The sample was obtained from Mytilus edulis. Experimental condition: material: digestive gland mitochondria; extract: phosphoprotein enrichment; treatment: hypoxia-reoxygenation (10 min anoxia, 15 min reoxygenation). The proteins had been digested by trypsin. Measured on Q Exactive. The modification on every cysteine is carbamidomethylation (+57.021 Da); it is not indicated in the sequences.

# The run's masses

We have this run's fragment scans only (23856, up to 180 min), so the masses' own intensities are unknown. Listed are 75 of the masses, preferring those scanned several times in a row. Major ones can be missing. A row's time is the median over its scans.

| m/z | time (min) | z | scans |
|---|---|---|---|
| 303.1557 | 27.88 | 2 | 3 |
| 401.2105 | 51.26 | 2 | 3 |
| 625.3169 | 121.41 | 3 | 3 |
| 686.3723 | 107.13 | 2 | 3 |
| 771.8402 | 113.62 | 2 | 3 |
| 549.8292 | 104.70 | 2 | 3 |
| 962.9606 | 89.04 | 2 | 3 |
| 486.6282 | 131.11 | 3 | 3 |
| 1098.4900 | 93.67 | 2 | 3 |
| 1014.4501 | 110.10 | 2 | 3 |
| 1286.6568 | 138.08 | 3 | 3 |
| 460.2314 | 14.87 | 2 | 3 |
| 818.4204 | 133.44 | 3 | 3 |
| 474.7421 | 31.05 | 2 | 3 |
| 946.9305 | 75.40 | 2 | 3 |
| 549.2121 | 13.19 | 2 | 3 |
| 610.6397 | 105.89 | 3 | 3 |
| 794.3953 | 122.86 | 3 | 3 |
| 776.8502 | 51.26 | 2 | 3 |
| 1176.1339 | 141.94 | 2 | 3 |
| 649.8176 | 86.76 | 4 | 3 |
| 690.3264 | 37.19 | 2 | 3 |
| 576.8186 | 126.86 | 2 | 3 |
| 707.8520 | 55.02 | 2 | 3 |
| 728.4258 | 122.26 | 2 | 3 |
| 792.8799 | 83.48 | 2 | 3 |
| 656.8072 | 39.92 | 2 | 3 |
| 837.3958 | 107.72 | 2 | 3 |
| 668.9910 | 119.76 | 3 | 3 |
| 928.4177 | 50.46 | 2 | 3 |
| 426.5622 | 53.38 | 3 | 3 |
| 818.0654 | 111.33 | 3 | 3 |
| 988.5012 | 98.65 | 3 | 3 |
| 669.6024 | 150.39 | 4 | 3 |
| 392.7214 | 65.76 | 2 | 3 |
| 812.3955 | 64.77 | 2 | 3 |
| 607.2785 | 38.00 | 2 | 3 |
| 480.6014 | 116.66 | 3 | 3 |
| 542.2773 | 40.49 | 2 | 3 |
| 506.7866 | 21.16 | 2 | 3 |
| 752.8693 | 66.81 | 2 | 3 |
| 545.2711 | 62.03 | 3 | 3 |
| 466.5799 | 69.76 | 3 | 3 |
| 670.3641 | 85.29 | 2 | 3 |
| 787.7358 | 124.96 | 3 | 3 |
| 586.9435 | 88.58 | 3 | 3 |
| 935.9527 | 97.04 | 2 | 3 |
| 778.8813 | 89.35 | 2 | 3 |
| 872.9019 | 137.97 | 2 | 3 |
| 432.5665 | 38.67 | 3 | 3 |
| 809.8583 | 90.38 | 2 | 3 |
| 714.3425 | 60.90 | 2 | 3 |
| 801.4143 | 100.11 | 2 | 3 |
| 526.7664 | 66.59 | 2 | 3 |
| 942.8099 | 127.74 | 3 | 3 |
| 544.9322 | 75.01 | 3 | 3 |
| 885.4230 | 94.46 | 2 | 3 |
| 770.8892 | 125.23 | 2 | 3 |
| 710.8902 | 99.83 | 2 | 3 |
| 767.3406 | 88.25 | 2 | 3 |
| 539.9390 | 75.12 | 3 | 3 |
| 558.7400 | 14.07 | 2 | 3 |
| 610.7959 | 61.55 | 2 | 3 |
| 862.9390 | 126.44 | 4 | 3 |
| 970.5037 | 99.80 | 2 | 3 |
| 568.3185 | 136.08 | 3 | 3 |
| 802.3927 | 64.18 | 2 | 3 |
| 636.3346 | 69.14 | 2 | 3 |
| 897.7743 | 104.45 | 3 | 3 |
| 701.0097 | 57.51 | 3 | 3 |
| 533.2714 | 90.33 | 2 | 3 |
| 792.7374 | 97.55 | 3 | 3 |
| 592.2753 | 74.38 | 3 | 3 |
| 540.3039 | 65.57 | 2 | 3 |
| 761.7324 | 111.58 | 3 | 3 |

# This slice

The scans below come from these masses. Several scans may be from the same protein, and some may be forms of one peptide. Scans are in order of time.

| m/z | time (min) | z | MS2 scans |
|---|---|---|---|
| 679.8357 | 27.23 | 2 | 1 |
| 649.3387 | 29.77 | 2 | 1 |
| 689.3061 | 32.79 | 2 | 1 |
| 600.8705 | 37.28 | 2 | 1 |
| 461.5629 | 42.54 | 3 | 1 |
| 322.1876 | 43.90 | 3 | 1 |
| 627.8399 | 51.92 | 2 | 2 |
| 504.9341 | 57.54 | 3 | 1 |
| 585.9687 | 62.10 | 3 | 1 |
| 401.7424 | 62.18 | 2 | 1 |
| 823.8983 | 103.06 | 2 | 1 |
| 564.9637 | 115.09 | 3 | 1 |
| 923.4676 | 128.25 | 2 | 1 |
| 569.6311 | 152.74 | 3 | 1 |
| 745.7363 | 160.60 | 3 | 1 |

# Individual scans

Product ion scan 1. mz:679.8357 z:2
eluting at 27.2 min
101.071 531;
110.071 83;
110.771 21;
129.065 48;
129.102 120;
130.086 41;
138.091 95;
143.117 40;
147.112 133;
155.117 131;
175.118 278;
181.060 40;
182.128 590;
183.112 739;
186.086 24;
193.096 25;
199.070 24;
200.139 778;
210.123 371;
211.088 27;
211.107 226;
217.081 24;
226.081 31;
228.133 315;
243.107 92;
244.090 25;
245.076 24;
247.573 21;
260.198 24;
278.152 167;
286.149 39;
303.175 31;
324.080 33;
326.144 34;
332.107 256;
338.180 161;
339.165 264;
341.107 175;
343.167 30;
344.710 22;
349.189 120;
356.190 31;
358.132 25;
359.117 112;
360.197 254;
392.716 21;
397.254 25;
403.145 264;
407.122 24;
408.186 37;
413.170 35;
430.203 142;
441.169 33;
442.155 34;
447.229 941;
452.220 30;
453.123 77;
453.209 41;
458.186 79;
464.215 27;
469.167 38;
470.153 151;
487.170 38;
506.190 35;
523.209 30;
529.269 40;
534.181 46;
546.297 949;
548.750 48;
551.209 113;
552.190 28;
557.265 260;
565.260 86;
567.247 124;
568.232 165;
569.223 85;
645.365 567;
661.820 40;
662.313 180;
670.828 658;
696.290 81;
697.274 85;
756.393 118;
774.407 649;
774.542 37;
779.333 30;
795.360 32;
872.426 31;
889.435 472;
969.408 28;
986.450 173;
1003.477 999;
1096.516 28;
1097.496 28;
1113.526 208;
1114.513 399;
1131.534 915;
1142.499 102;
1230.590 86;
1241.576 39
Matched peaks: 175.118 y1 +R; 303.175 y2 +Q; 360.197 y3 +G; 447.229 y4 +S; 546.297 y5 +V; 645.365 y6 +V; 774.407 y7 +E; 889.435 y8 +D; 1003.477 y9 +N; 1131.534 y10 +Q; 228.133 b2 +QV; 356.190 b3 +Q; 286.149 y2-NH3; 343.167 y3-NH3; 430.203 y4-NH3; 529.269 y5-NH3; 756.393 y7-H2O; 986.450 y9-NH3; 1113.526 y10-H2O; 1114.513 y10-NH3; 557.265 y10-H2O++; 210.123 b2-H2O; 211.107 b2-NH3; 338.180 b3-H2O; 339.165 b3-NH3; 452.220 b4-H2O; 453.209 b4-NH3; 567.247 b5-H2O; 568.232 b5-NH3; 696.290 b6-H2O; 697.274 b6-NH3; 795.360 b7-H2O; 101.071 a1; 200.139 a2; 670.828 p-H2O++; 186.086 GQ internal; 217.081 DE-CO internal; 243.107 QN internal; 245.076 DE internal; 341.107 NDE-H2O internal; 358.132 QND internal; 359.117 NDE internal; 458.186 NDEV internal
First choice: QVQNDEVVSGQR, 0.99

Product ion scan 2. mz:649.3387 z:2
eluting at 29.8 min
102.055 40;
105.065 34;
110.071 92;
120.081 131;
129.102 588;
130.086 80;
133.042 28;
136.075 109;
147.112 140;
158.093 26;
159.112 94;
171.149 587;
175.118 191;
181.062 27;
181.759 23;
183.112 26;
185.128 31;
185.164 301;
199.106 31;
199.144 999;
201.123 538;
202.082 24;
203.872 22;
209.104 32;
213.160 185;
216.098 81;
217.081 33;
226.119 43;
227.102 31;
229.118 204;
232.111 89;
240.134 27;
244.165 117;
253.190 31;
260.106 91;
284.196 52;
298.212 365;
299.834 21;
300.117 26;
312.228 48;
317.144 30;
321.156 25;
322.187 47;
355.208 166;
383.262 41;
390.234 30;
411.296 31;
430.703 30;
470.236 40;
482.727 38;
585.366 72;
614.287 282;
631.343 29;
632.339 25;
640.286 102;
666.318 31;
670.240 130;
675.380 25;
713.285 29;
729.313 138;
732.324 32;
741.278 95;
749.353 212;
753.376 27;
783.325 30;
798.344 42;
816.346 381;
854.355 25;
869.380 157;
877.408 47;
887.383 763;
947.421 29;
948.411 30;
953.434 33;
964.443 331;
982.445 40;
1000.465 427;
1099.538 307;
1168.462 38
Matched peaks: 147.112 y1 +K; 355.208 y3 +HA; 470.236 y4 +D; 614.287 y6 +GS; 729.313 y7 +D; 816.346 y8 +S; 887.383 y9 +A; 1000.465 y10 +I; 1099.538 y11 +V; 199.144 b2 +VV; 298.212 b3 +V; 411.296 b4 +I; 129.102 y1-H2O; 130.086 y1-NH3; 201.123 y2-NH3; 869.380 y9-H2O; 171.149 a2; 185.128 IA internal; 185.164 VI-CO internal; 209.104 HA internal; 213.160 VI internal; 284.196 VIA internal; 312.228 VVI internal; 383.262 VVIA internal; 110.071 imm. H
First choice: VVVIASDGSDHAK, 0.99

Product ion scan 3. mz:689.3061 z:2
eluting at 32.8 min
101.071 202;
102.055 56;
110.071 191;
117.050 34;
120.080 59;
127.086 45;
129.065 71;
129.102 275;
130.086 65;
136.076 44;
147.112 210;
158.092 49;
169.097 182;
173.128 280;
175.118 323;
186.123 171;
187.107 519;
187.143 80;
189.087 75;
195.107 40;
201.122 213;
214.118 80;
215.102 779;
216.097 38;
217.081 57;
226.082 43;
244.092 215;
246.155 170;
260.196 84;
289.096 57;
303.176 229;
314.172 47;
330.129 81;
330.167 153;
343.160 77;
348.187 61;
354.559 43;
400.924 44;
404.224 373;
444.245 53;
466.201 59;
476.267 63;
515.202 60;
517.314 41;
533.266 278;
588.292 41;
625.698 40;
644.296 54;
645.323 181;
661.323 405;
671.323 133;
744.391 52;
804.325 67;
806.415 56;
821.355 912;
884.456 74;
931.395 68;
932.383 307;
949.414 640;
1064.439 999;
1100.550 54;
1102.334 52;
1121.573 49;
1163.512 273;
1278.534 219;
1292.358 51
Matched peaks: 175.118 y1 +R; 246.155 y2 +A; 303.176 y3 +G; 404.224 y4 +T; 533.266 y5 +E; 661.323 y6 +Q; 821.355 y7 +C; 949.414 y8 +Q; 1064.439 y9 +D; 1163.512 y10 +V; 1278.534 y11 +D; 215.102 b2 +VD; 314.172 b3 +V; 158.092 y1-NH3; 644.296 y6-NH3; 804.325 y7-NH3; 931.395 y8-H2O; 932.383 y8-NH3; 466.201 y8-H2O++; 187.107 a2; 129.065 GA internal; 216.097 DQ-CO internal; 244.092 DQ internal; 289.096 QC internal; 330.129 DVD internal; 343.160 VDQ internal; 101.071 imm. Q; 102.055 imm. E
First choice: VDVDQCQETGAR, 0.99

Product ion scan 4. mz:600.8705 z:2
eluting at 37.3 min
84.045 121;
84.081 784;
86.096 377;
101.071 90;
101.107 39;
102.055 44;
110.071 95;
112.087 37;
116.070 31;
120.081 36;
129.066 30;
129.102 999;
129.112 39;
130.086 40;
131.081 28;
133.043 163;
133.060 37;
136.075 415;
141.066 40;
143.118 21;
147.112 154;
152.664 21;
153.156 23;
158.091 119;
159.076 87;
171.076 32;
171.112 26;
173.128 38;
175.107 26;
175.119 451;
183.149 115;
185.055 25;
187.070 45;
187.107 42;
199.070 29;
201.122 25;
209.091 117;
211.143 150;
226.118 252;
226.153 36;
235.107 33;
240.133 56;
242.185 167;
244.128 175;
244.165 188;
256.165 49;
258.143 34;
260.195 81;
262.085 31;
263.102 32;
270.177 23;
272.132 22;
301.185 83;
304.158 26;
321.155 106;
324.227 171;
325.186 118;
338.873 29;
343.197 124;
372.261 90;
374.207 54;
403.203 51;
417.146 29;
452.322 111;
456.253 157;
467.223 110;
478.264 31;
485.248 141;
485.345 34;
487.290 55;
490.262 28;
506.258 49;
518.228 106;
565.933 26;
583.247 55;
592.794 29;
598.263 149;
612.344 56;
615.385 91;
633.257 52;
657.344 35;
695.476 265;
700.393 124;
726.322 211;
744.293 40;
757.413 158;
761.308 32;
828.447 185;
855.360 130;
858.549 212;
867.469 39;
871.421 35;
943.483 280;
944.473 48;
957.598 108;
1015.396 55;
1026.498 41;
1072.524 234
Matched peaks: 147.112 y1 +K; 244.165 y2 +P; 372.261 y3 +K; 485.345 y4 +L; 695.476 y6 +PI; 858.549 y7 +Y; 957.598 y8 +V; 244.128 b2 +DK; 343.197 b3 +V; 506.258 b4 +Y; 129.102 y1-H2O; 130.086 y1-NH3; 226.153 y2-H2O; 226.118 b2-H2O; 325.186 b3-H2O; 478.264 a4; 324.227 PIL internal; 374.207 YPI internal; 452.322 PILK internal; 487.290 YPIL internal; 84.081 imm. K-NH3; 86.096 imm. L/I; 101.107 imm. K; 136.075 imm. Y
First choice: DKVYPILKPK, 0.99

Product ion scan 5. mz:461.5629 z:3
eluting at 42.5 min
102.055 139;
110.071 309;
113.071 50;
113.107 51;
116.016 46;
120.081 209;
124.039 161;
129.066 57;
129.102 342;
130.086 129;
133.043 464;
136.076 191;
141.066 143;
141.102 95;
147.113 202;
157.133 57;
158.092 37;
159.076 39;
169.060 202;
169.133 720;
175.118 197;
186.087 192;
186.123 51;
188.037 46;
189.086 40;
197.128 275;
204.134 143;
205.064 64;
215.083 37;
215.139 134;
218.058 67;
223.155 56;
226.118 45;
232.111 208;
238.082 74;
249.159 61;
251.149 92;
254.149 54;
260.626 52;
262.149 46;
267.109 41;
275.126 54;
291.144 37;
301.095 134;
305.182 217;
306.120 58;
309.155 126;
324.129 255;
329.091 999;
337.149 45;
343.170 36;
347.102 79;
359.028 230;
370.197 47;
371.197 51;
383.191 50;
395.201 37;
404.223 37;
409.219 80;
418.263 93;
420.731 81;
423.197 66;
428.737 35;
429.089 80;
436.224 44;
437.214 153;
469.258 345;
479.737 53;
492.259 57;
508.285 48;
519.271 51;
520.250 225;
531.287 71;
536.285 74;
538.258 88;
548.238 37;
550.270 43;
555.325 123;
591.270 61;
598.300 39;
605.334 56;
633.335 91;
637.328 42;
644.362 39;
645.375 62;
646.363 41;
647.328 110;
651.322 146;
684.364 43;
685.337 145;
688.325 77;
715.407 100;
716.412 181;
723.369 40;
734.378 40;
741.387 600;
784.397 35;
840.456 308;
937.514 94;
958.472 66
Matched peaks: 147.113 y1 +K; 204.134 y2 +G; 305.182 y3 +T; 418.263 y4 +I; 555.325 y5 +H; 684.364 y6 +E; 741.387 y7 +G; 371.197 y7++; 840.456 y8 +V; 420.731 y8++; 937.514 y9 +P; 469.258 y9++; 347.102 b3 +EGC; 129.102 y1-H2O; 130.086 y1-NH3; 186.123 y2-H2O; 169.060 b2-H2O; 329.091 b3-H2O; 102.055 a1; 159.076 a2; 254.149 PVG internal; 306.120 GEH-H2O internal; 324.129 GEH internal; 383.191 PVGE internal; 409.219 HITG internal; 423.197 VGEH internal; 437.214 GEHI internal; 520.250 PVGEH internal; 633.335 PVGEHI internal; 110.071 imm. H; 133.043 imm. C(cam)
First choice: EGCVPVGEHITGK, 0.99

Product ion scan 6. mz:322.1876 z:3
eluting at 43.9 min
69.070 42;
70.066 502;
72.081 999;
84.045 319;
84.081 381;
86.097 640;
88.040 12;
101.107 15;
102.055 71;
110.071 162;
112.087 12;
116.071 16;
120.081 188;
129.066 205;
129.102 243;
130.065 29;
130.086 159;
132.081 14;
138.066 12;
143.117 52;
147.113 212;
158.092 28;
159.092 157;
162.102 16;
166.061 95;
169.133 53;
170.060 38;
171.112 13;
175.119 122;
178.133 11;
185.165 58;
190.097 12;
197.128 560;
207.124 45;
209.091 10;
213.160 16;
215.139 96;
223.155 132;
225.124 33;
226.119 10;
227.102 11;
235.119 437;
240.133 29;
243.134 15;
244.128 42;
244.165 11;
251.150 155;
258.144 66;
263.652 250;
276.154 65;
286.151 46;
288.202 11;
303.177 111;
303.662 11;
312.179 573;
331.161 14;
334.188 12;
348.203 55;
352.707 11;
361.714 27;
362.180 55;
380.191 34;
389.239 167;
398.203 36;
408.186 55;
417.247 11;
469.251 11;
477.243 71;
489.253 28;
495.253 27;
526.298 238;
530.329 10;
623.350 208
Matched peaks: 147.113 y1 +K; 276.154 y2 +E; 389.239 y3 +I; 526.298 y4 +H; 263.652 y4++; 623.350 y5 +P; 312.179 y5++; 361.714 y6++ +V; 243.134 b2 +EI; 129.102 y1-H2O; 130.086 y1-NH3; 258.144 y2-H2O; 303.177 y5-H2O++; 303.662 y5-NH3++; 352.707 y6-H2O++; 225.124 b2-H2O; 102.055 a1; 215.139 a2; 169.133 VP-CO internal; 185.165 IV-CO internal; 197.128 VP internal; 207.124 PH-CO internal; 213.160 IV internal; 223.155 HI-CO internal; 235.119 PH internal; 251.150 HI internal; 334.188 VPH internal; 348.203 PHI internal; 362.180 HIE-H2O internal; 380.191 HIE internal; 477.243 PHIE internal; 70.066 imm. P; 72.081 imm. V; 84.045 imm. E-H2O; 84.081 imm. K-NH3; 86.097 imm. L/I; 101.107 imm. K; 110.071 imm. H
First choice: EIVPHIEK, 0.99

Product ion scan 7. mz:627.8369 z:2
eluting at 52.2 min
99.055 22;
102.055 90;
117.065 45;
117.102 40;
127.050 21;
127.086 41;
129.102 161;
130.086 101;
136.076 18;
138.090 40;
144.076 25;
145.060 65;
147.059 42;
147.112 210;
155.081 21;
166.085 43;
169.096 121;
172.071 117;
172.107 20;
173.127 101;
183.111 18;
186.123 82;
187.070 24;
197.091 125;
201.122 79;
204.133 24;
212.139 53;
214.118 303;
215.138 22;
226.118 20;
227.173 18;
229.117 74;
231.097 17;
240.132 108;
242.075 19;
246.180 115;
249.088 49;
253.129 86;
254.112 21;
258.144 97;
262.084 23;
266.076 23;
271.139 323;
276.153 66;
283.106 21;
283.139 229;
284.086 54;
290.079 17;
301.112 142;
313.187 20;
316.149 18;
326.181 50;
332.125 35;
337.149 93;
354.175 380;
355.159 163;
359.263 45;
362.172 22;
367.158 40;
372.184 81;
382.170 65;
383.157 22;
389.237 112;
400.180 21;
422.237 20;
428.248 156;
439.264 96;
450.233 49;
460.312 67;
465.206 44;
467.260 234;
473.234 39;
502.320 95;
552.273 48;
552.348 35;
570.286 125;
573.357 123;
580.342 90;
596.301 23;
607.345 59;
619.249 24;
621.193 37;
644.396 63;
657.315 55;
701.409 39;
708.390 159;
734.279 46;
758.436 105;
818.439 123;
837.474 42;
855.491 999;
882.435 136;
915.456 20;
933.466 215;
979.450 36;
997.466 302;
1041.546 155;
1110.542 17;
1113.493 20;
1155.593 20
Matched peaks: 147.112 y1 +K; 276.153 y2 +E; 389.237 y3 +L; 502.320 y4 +I; 573.357 y5 +A; 701.409 y6 +Q; 758.436 y7 +G; 855.491 y8 +P; 428.248 y8++; 1041.546 y10 +GE; 1155.593 y11 +N; 214.118 b2 +VN; 271.139 b3 +G; 400.180 b4 +E; 129.102 y1-H2O; 130.086 y1-NH3; 258.144 y2-H2O; 837.474 y8-H2O; 197.091 b2-NH3; 253.129 b3-H2O; 254.112 b3-NH3; 382.170 b4-H2O; 383.157 b4-NH3; 186.123 a2; 372.184 a4; 283.139 PGQ internal; 301.112 NGE internal; 313.187 QAI internal; 354.175 PGQA internal; 467.260 PGQAI internal; 580.342 PGQAIL internal; 102.055 imm. E
First choice: VNGEPGQAILEK, 0.99

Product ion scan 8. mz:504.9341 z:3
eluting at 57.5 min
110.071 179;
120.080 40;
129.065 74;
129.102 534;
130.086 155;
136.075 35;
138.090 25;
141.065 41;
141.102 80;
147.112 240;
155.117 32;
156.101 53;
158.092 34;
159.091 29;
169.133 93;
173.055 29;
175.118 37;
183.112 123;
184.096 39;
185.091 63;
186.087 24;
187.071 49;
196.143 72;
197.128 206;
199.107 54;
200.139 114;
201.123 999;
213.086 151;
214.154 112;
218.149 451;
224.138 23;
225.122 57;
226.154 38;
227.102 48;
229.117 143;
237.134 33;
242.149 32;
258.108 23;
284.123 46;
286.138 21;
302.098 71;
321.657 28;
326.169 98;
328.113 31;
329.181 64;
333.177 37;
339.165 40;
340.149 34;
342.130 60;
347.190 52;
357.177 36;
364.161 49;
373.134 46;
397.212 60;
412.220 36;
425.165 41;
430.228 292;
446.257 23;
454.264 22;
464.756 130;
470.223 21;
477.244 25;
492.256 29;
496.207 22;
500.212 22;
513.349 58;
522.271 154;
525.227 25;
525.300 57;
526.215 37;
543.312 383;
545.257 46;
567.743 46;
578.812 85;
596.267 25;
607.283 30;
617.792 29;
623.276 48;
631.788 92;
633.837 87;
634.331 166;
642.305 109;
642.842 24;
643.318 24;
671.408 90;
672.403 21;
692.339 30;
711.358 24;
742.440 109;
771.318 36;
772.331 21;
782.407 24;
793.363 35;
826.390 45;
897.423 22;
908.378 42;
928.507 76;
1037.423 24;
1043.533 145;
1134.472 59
Matched peaks: 147.112 y1 +K; 218.149 y2 +A; 347.190 y3 +E; 446.257 y4 +V; 543.312 y5 +P; 671.408 y6 +K; 742.440 y7 +A; 928.507 y9 +GE; 464.756 y9++; 1043.533 y10 +D; 522.271 y10++; 578.812 y11++ +I; 642.842 y12++ +Q; 229.117 b2 +DI; 357.177 b3 +Q; 642.305 b6 +IDG; 129.102 y1-H2O; 130.086 y1-NH3; 200.139 y2-H2O; 525.300 y5-H2O; 633.837 y12-H2O++; 634.331 y12-NH3++; 339.165 b3-H2O; 340.149 b3-NH3; 201.123 a2; 329.181 a3; 169.133 PV-CO internal; 173.055 DG internal; 187.071 GE internal; 197.128 PV internal; 214.154 IQ-CO internal; 242.149 IQ internal; 258.108 GEA internal; 286.138 IDG internal; 302.098 DGE internal; 326.169 PVE internal; 373.134 DGEA internal; 454.264 KPVE internal
First choice: DIQIDGEAKPVEAK, 0.99
Probably mixed in: KPEDWDKPEHIPDPDAK (4+, m/z 505.00): 226.154 b2; 333.177 y3; 430.228 y4; 470.223 b4; 545.257 y5

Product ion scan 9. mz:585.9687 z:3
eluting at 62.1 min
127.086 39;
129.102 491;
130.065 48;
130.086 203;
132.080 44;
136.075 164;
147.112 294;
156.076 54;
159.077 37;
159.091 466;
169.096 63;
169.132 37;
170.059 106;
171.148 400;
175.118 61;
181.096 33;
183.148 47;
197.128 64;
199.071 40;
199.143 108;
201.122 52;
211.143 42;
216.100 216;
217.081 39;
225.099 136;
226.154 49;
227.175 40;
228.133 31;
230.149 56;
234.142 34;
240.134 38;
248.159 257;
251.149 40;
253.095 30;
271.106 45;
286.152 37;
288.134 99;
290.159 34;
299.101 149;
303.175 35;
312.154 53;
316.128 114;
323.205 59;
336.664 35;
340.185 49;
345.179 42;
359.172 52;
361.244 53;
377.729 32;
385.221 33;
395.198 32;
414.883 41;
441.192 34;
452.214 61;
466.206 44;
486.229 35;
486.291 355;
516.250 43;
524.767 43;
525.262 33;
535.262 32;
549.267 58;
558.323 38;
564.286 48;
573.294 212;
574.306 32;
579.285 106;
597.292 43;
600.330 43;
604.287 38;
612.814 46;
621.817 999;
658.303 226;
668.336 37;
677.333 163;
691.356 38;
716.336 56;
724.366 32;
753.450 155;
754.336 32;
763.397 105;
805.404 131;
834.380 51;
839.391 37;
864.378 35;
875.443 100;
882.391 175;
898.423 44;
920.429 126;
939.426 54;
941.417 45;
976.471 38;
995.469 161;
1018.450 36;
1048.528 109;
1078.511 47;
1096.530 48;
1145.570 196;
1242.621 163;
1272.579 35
Matched peaks: 147.112 y1 +K; 248.159 y2 +T; 361.244 y3 +I; 691.356 y7; 805.404 y8 +N; 920.429 y9 +D; 1048.528 y10 +K; 524.767 y10++; 1145.570 y11 +P; 573.294 y11++; 1242.621 y12 +P; 621.817 y12++; 199.143 b2 +VV; 385.221 b3 +W; 129.102 y1-H2O; 130.086 y1-NH3; 230.149 y2-H2O; 516.250 y10-NH3++; 564.286 y11-H2O++; 612.814 y12-H2O++; 677.333 y13-H2O++; 171.148 a2; 199.071 SE-H2O internal; 217.081 SE internal; 226.154 PK internal; 286.152 VW internal; 288.134 WE-CO internal; 316.128 WE internal; 323.205 PPK internal; 159.091 imm. W
First choice: VVWEPPKDNGGSEITK, 0.99

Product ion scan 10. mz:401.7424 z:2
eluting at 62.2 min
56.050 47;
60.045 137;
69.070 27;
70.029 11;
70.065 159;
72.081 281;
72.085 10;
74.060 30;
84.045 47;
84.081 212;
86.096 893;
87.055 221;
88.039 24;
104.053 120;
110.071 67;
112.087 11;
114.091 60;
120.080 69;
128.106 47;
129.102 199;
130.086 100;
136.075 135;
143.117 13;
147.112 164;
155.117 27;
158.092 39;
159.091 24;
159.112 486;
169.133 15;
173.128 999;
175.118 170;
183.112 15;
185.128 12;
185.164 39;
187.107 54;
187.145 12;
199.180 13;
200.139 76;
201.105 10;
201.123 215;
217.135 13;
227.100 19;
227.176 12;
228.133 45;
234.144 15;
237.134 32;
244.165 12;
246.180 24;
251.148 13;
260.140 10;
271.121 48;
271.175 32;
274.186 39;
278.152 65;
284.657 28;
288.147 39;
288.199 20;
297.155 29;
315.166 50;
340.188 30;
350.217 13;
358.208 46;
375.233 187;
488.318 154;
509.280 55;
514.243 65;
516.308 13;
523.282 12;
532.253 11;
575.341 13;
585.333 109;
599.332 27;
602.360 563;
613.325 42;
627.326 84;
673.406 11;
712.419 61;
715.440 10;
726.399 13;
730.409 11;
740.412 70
Matched peaks: 175.118 y1 +R; 288.199 y2 +L; 375.233 y3 +S; 488.318 y4 +I; 602.360 y5 +N; 715.440 y6 +L; 201.123 b2 +SL; 315.166 b3 +N; 158.092 y1-NH3; 271.175 y2-NH3; 358.208 y3-NH3; 585.333 y5-NH3; 183.112 b2-H2O; 297.155 b3-H2O; 60.045 a1; 173.128 a2; 200.139 LN-CO internal; 228.133 LN internal; 86.096 imm. L/I; 87.055 imm. N; 112.087 imm. R-NH3
First choice: SLNISLR, 0.99

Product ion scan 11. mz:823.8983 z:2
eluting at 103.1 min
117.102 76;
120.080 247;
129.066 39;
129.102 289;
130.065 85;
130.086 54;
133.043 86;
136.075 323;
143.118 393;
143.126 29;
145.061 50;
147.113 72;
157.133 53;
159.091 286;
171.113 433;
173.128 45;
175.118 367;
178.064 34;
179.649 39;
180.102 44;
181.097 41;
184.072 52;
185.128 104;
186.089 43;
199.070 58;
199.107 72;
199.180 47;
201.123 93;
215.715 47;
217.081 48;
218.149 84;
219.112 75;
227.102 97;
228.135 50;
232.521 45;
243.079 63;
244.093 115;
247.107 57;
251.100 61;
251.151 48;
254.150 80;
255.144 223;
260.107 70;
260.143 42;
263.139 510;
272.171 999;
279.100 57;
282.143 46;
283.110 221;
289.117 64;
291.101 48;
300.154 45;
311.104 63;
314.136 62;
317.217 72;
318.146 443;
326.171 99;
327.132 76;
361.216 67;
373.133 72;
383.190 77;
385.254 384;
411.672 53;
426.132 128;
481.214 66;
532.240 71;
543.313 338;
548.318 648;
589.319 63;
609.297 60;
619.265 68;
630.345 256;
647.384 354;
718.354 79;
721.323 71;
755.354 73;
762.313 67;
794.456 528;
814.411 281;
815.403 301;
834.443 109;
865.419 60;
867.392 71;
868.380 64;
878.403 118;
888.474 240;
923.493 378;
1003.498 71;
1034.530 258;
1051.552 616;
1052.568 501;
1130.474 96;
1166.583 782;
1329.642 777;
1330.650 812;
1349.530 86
Matched peaks: 175.118 y1 +R; 272.171 y2 +P; 385.254 y3 +I; 548.318 y4 +Y; 647.384 y5 +V; 794.456 y6 +F; 923.493 y7 +E; 1051.552 y8 +Q; 1166.583 y9 +D; 1329.642 y10 +Y; 171.113 b2 +GI; 318.146 b3 +M(ox); 481.214 b4 +Y; 255.144 y2-NH3; 1034.530 y8-NH3; 254.150 b3-CH4SO; 532.240 b5-CH4SO; 143.118 a2; 244.093 DQ internal; 263.139 VY internal; 283.110 M(ox)Y-CO internal; 311.104 M(ox)Y internal; 373.133 DQE internal; 426.132 M(ox)YD internal; 120.080 imm. F; 136.075 imm. Y; 1330.650 y10 iso1
First choice: GIM(ox)YDQEFVYIPR, 0.99

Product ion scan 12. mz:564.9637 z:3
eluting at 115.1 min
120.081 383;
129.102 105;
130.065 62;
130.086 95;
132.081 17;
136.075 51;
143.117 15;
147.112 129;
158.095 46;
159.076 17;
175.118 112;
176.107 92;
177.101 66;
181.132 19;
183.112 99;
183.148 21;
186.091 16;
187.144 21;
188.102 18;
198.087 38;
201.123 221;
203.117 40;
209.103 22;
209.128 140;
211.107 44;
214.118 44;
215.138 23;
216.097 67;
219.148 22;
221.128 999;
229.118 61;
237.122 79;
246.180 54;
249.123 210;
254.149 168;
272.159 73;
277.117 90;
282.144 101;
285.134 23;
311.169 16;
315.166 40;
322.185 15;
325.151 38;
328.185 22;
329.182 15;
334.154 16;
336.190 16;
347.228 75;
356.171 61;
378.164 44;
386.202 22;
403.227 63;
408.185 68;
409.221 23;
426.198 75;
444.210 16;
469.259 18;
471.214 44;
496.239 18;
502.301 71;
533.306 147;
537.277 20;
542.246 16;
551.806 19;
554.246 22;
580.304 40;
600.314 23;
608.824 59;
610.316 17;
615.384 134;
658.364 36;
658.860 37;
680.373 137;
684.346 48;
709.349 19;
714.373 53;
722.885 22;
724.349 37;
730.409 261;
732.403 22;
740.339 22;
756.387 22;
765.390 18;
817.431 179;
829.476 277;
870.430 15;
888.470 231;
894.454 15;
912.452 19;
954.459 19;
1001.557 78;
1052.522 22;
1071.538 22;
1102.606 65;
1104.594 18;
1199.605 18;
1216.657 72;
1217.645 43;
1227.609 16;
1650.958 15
Matched peaks: 147.112 y1 +K; 246.180 y2 +V; 347.228 y3 +T; 533.306 y4 +W; 680.373 y5 +F; 817.431 y6 +H; 409.221 y6++; 888.470 y7 +A; 1001.557 y8 +L; 1102.606 y9 +T; 551.806 y9++; 1216.657 y10 +N; 608.824 y10++; 658.364 y11++ +V; 722.885 y12++ +E; 249.123 b2 +TF; 378.164 b3 +E; 724.349 b12++; 129.102 y1-H2O; 130.086 y1-NH3; 1199.605 y10-NH3; 600.314 y10-NH3++; 714.373 y12-NH3++; 221.128 a2; 183.112 TV-H2O internal; 187.144 TL-CO internal; 188.102 NT-CO internal; 198.087 NT-H2O internal; 201.123 TV internal; 209.103 AH internal; 211.107 EV-H2O internal; 214.118 VN internal; 215.138 TL internal; 216.097 NT internal; 229.118 EV internal; 277.117 FE internal; 285.134 HF internal; 311.169 NTL-H2O internal; 315.166 VNT internal; 322.185 LAH internal; 329.182 NTL internal; 334.154 FW internal; 356.171 AHF internal; 444.210 EVNT internal; 471.214 HFW internal; 542.246 AHFW internal; 120.081 imm. F; 658.860 y11++ iso1
First choice: TFEVNTLAHFWTVK, 0.99

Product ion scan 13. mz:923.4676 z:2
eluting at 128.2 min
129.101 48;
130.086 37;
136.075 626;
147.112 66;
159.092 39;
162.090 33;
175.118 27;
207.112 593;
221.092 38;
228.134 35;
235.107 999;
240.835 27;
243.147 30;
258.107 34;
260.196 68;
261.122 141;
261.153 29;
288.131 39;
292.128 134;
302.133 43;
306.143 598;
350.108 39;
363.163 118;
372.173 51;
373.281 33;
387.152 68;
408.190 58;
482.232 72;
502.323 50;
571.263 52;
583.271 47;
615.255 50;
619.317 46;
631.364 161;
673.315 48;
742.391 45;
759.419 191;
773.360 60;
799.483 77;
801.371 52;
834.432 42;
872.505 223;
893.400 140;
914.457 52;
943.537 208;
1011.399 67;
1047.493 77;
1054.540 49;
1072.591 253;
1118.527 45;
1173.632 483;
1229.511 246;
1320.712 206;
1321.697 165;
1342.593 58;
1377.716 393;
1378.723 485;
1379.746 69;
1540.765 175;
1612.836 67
Matched peaks: 147.112 y1 +K; 260.196 y2 +L; 373.281 y3 +I; 502.323 y4 +E; 631.364 y5 +E; 759.419 y6 +Q; 872.505 y7 +L; 943.537 y8 +A; 1072.591 y9 +E; 1173.632 y10 +T; 1320.712 y11 +F; 1377.716 y12 +G; 1540.765 y13 +Y; 235.107 b2 +YA; 306.143 b3 +A; 129.101 y1-H2O; 130.086 y1-NH3; 742.391 y6-NH3; 288.131 b3-H2O; 207.112 a2; 914.457 p-H2O++; 221.092 YG internal; 258.107 QE internal; 292.128 AYG internal; 302.133 TEA internal; 363.163 AAYG internal; 372.173 EEI internal; 387.152 QEE internal; 136.075 imm. Y; 1378.723 y12 iso1
First choice: YAAYGFTEALQEEILK, 0.99

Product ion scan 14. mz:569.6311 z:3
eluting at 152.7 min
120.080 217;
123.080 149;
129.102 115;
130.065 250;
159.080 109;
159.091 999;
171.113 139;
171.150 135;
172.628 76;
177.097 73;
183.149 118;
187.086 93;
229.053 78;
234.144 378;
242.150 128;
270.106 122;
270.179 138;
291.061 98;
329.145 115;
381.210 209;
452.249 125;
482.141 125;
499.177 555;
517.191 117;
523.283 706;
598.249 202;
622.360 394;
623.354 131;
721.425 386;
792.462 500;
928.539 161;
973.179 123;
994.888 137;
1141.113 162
Matched peaks: 234.144 y2 +SK; 381.210 y3 +F; 452.249 y4 +A; 523.283 y5 +A; 622.360 y6 +V; 721.425 y7 +V; 792.462 y8 +A; 517.191 b5; 129.102 y1-H2O; 270.106 b3-H2O; 499.177 b5-H2O; 598.249 b6-H2O; 171.113 AV internal; 242.150 VAA internal; 270.179 AVV internal; 329.145 NDV internal; 120.080 imm. F; 159.091 imm. W
First choice: EGTNDVLWAVVAAFSK, 0.99

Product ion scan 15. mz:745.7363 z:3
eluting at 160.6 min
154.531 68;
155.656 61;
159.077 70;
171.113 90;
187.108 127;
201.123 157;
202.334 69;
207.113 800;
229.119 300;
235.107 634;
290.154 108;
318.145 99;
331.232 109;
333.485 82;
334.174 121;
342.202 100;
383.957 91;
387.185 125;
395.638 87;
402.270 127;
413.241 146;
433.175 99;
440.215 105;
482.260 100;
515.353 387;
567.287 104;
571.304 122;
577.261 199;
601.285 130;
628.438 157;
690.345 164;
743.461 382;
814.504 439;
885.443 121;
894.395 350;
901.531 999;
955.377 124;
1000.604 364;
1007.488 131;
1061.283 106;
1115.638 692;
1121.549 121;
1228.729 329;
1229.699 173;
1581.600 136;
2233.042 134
Matched peaks: 331.232 y3 +LAK; 402.270 y4 +A; 515.353 y5 +L; 628.438 y6 +I; 743.461 y7 +D; 814.504 y8 +A; 901.531 y9 +S; 1000.604 y10 +V; 1115.638 y11 +D; 1228.729 y12 +I; 235.107 b2 +SF; 334.174 b3 +V; 577.261 b5 +QD; 690.345 b6 +L; 894.395 b8 +M(ox)G; 1007.488 b9 +I; 201.123 y2-NH3; 207.113 a2; 159.077 SA internal; 171.113 GI internal; 187.108 VS internal; 229.119 DL internal; 318.145 LM(ox)G internal; 342.202 IID internal; 387.185 SADI internal; 413.241 ADIL internal; 433.175 DLM(ox)G internal
First choice: SFVQDLM(ox)GIIDVSADILALAK, 0.99

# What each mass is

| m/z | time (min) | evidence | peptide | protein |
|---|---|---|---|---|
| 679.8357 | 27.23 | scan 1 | QVQNDEVVSGQR | Protein kinase C (A0A8S3SYU1) |
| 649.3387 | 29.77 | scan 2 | VVVIASDGSDHAK | UspA domain-containing protein (A0A8S3TL51) |
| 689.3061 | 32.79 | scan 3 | VDVDQCQETGAR | Thioredoxin-like protein 1 (A0A8S3QJ24) |
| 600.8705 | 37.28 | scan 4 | DKVYPILKPK | Short-chain dehydrogenase/reductase 3 (A0A8S3TJ33) |
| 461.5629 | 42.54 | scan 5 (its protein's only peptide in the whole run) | EGCVPVGEHITGK | Uncharacterized protein (A0A8S3SFH6) (rests on one peptide) |
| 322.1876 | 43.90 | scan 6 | EIVPHIEK | DHRS4 (A0A8S3UPU8) |
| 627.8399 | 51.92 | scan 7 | VNGEPGQAILEK | UspA domain-containing protein (A0A8S3TL51) |
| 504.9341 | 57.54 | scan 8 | DIQIDGEAKPVEAK | FixB (A0A8S3U590) |
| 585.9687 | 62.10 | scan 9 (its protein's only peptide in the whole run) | VVWEPPKDNGGSEITK | Fibronectin type-III domain-containing protein 3A,Fibronectin type-III domain-containing protein 3a (A0A8S3QI16) (rests on one peptide) |
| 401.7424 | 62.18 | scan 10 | SLNISLR | Short-chain dehydrogenase/reductase 3 (A0A8S3TJ33) |
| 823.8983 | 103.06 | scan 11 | GIM(ox)YDQEFVYIPR | Short-chain dehydrogenase/reductase 3 (A0A8S3TJ33) |
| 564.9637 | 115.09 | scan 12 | TFEVNTLAHFWTVK | Short-chain dehydrogenase/reductase 3 (A0A8S3TJ33) |
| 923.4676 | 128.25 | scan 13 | YAAYGFTEALQEEILK | Short-chain dehydrogenase/reductase 3 (A0A8S3TJ33) |
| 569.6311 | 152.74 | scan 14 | EGTNDVLWAVVAAFSK | GOLPH3 (A0A8S3SVT6) |
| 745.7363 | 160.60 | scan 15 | SFVQDLM(ox)GIIDVSADILALAK | Cytochrome b-c1 complex subunit Rieske, mitochondrial (A0A8S3V1V5) |

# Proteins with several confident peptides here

- Scans 2 and 7: 2 peptides of UspA domain-containing protein (MEDL_42557, A0A8S3TL51). These scans cover residues 7-19 and 96-107 of its 163 residues.
- Scans 4, 10, 11, 12 and 13: 5 peptides of Short-chain dehydrogenase/reductase 3 (MEDL_43176, A0A8S3TJ33). These scans cover residues 145-158, 195-210, 236-245 and 254-273 of its 297 residues.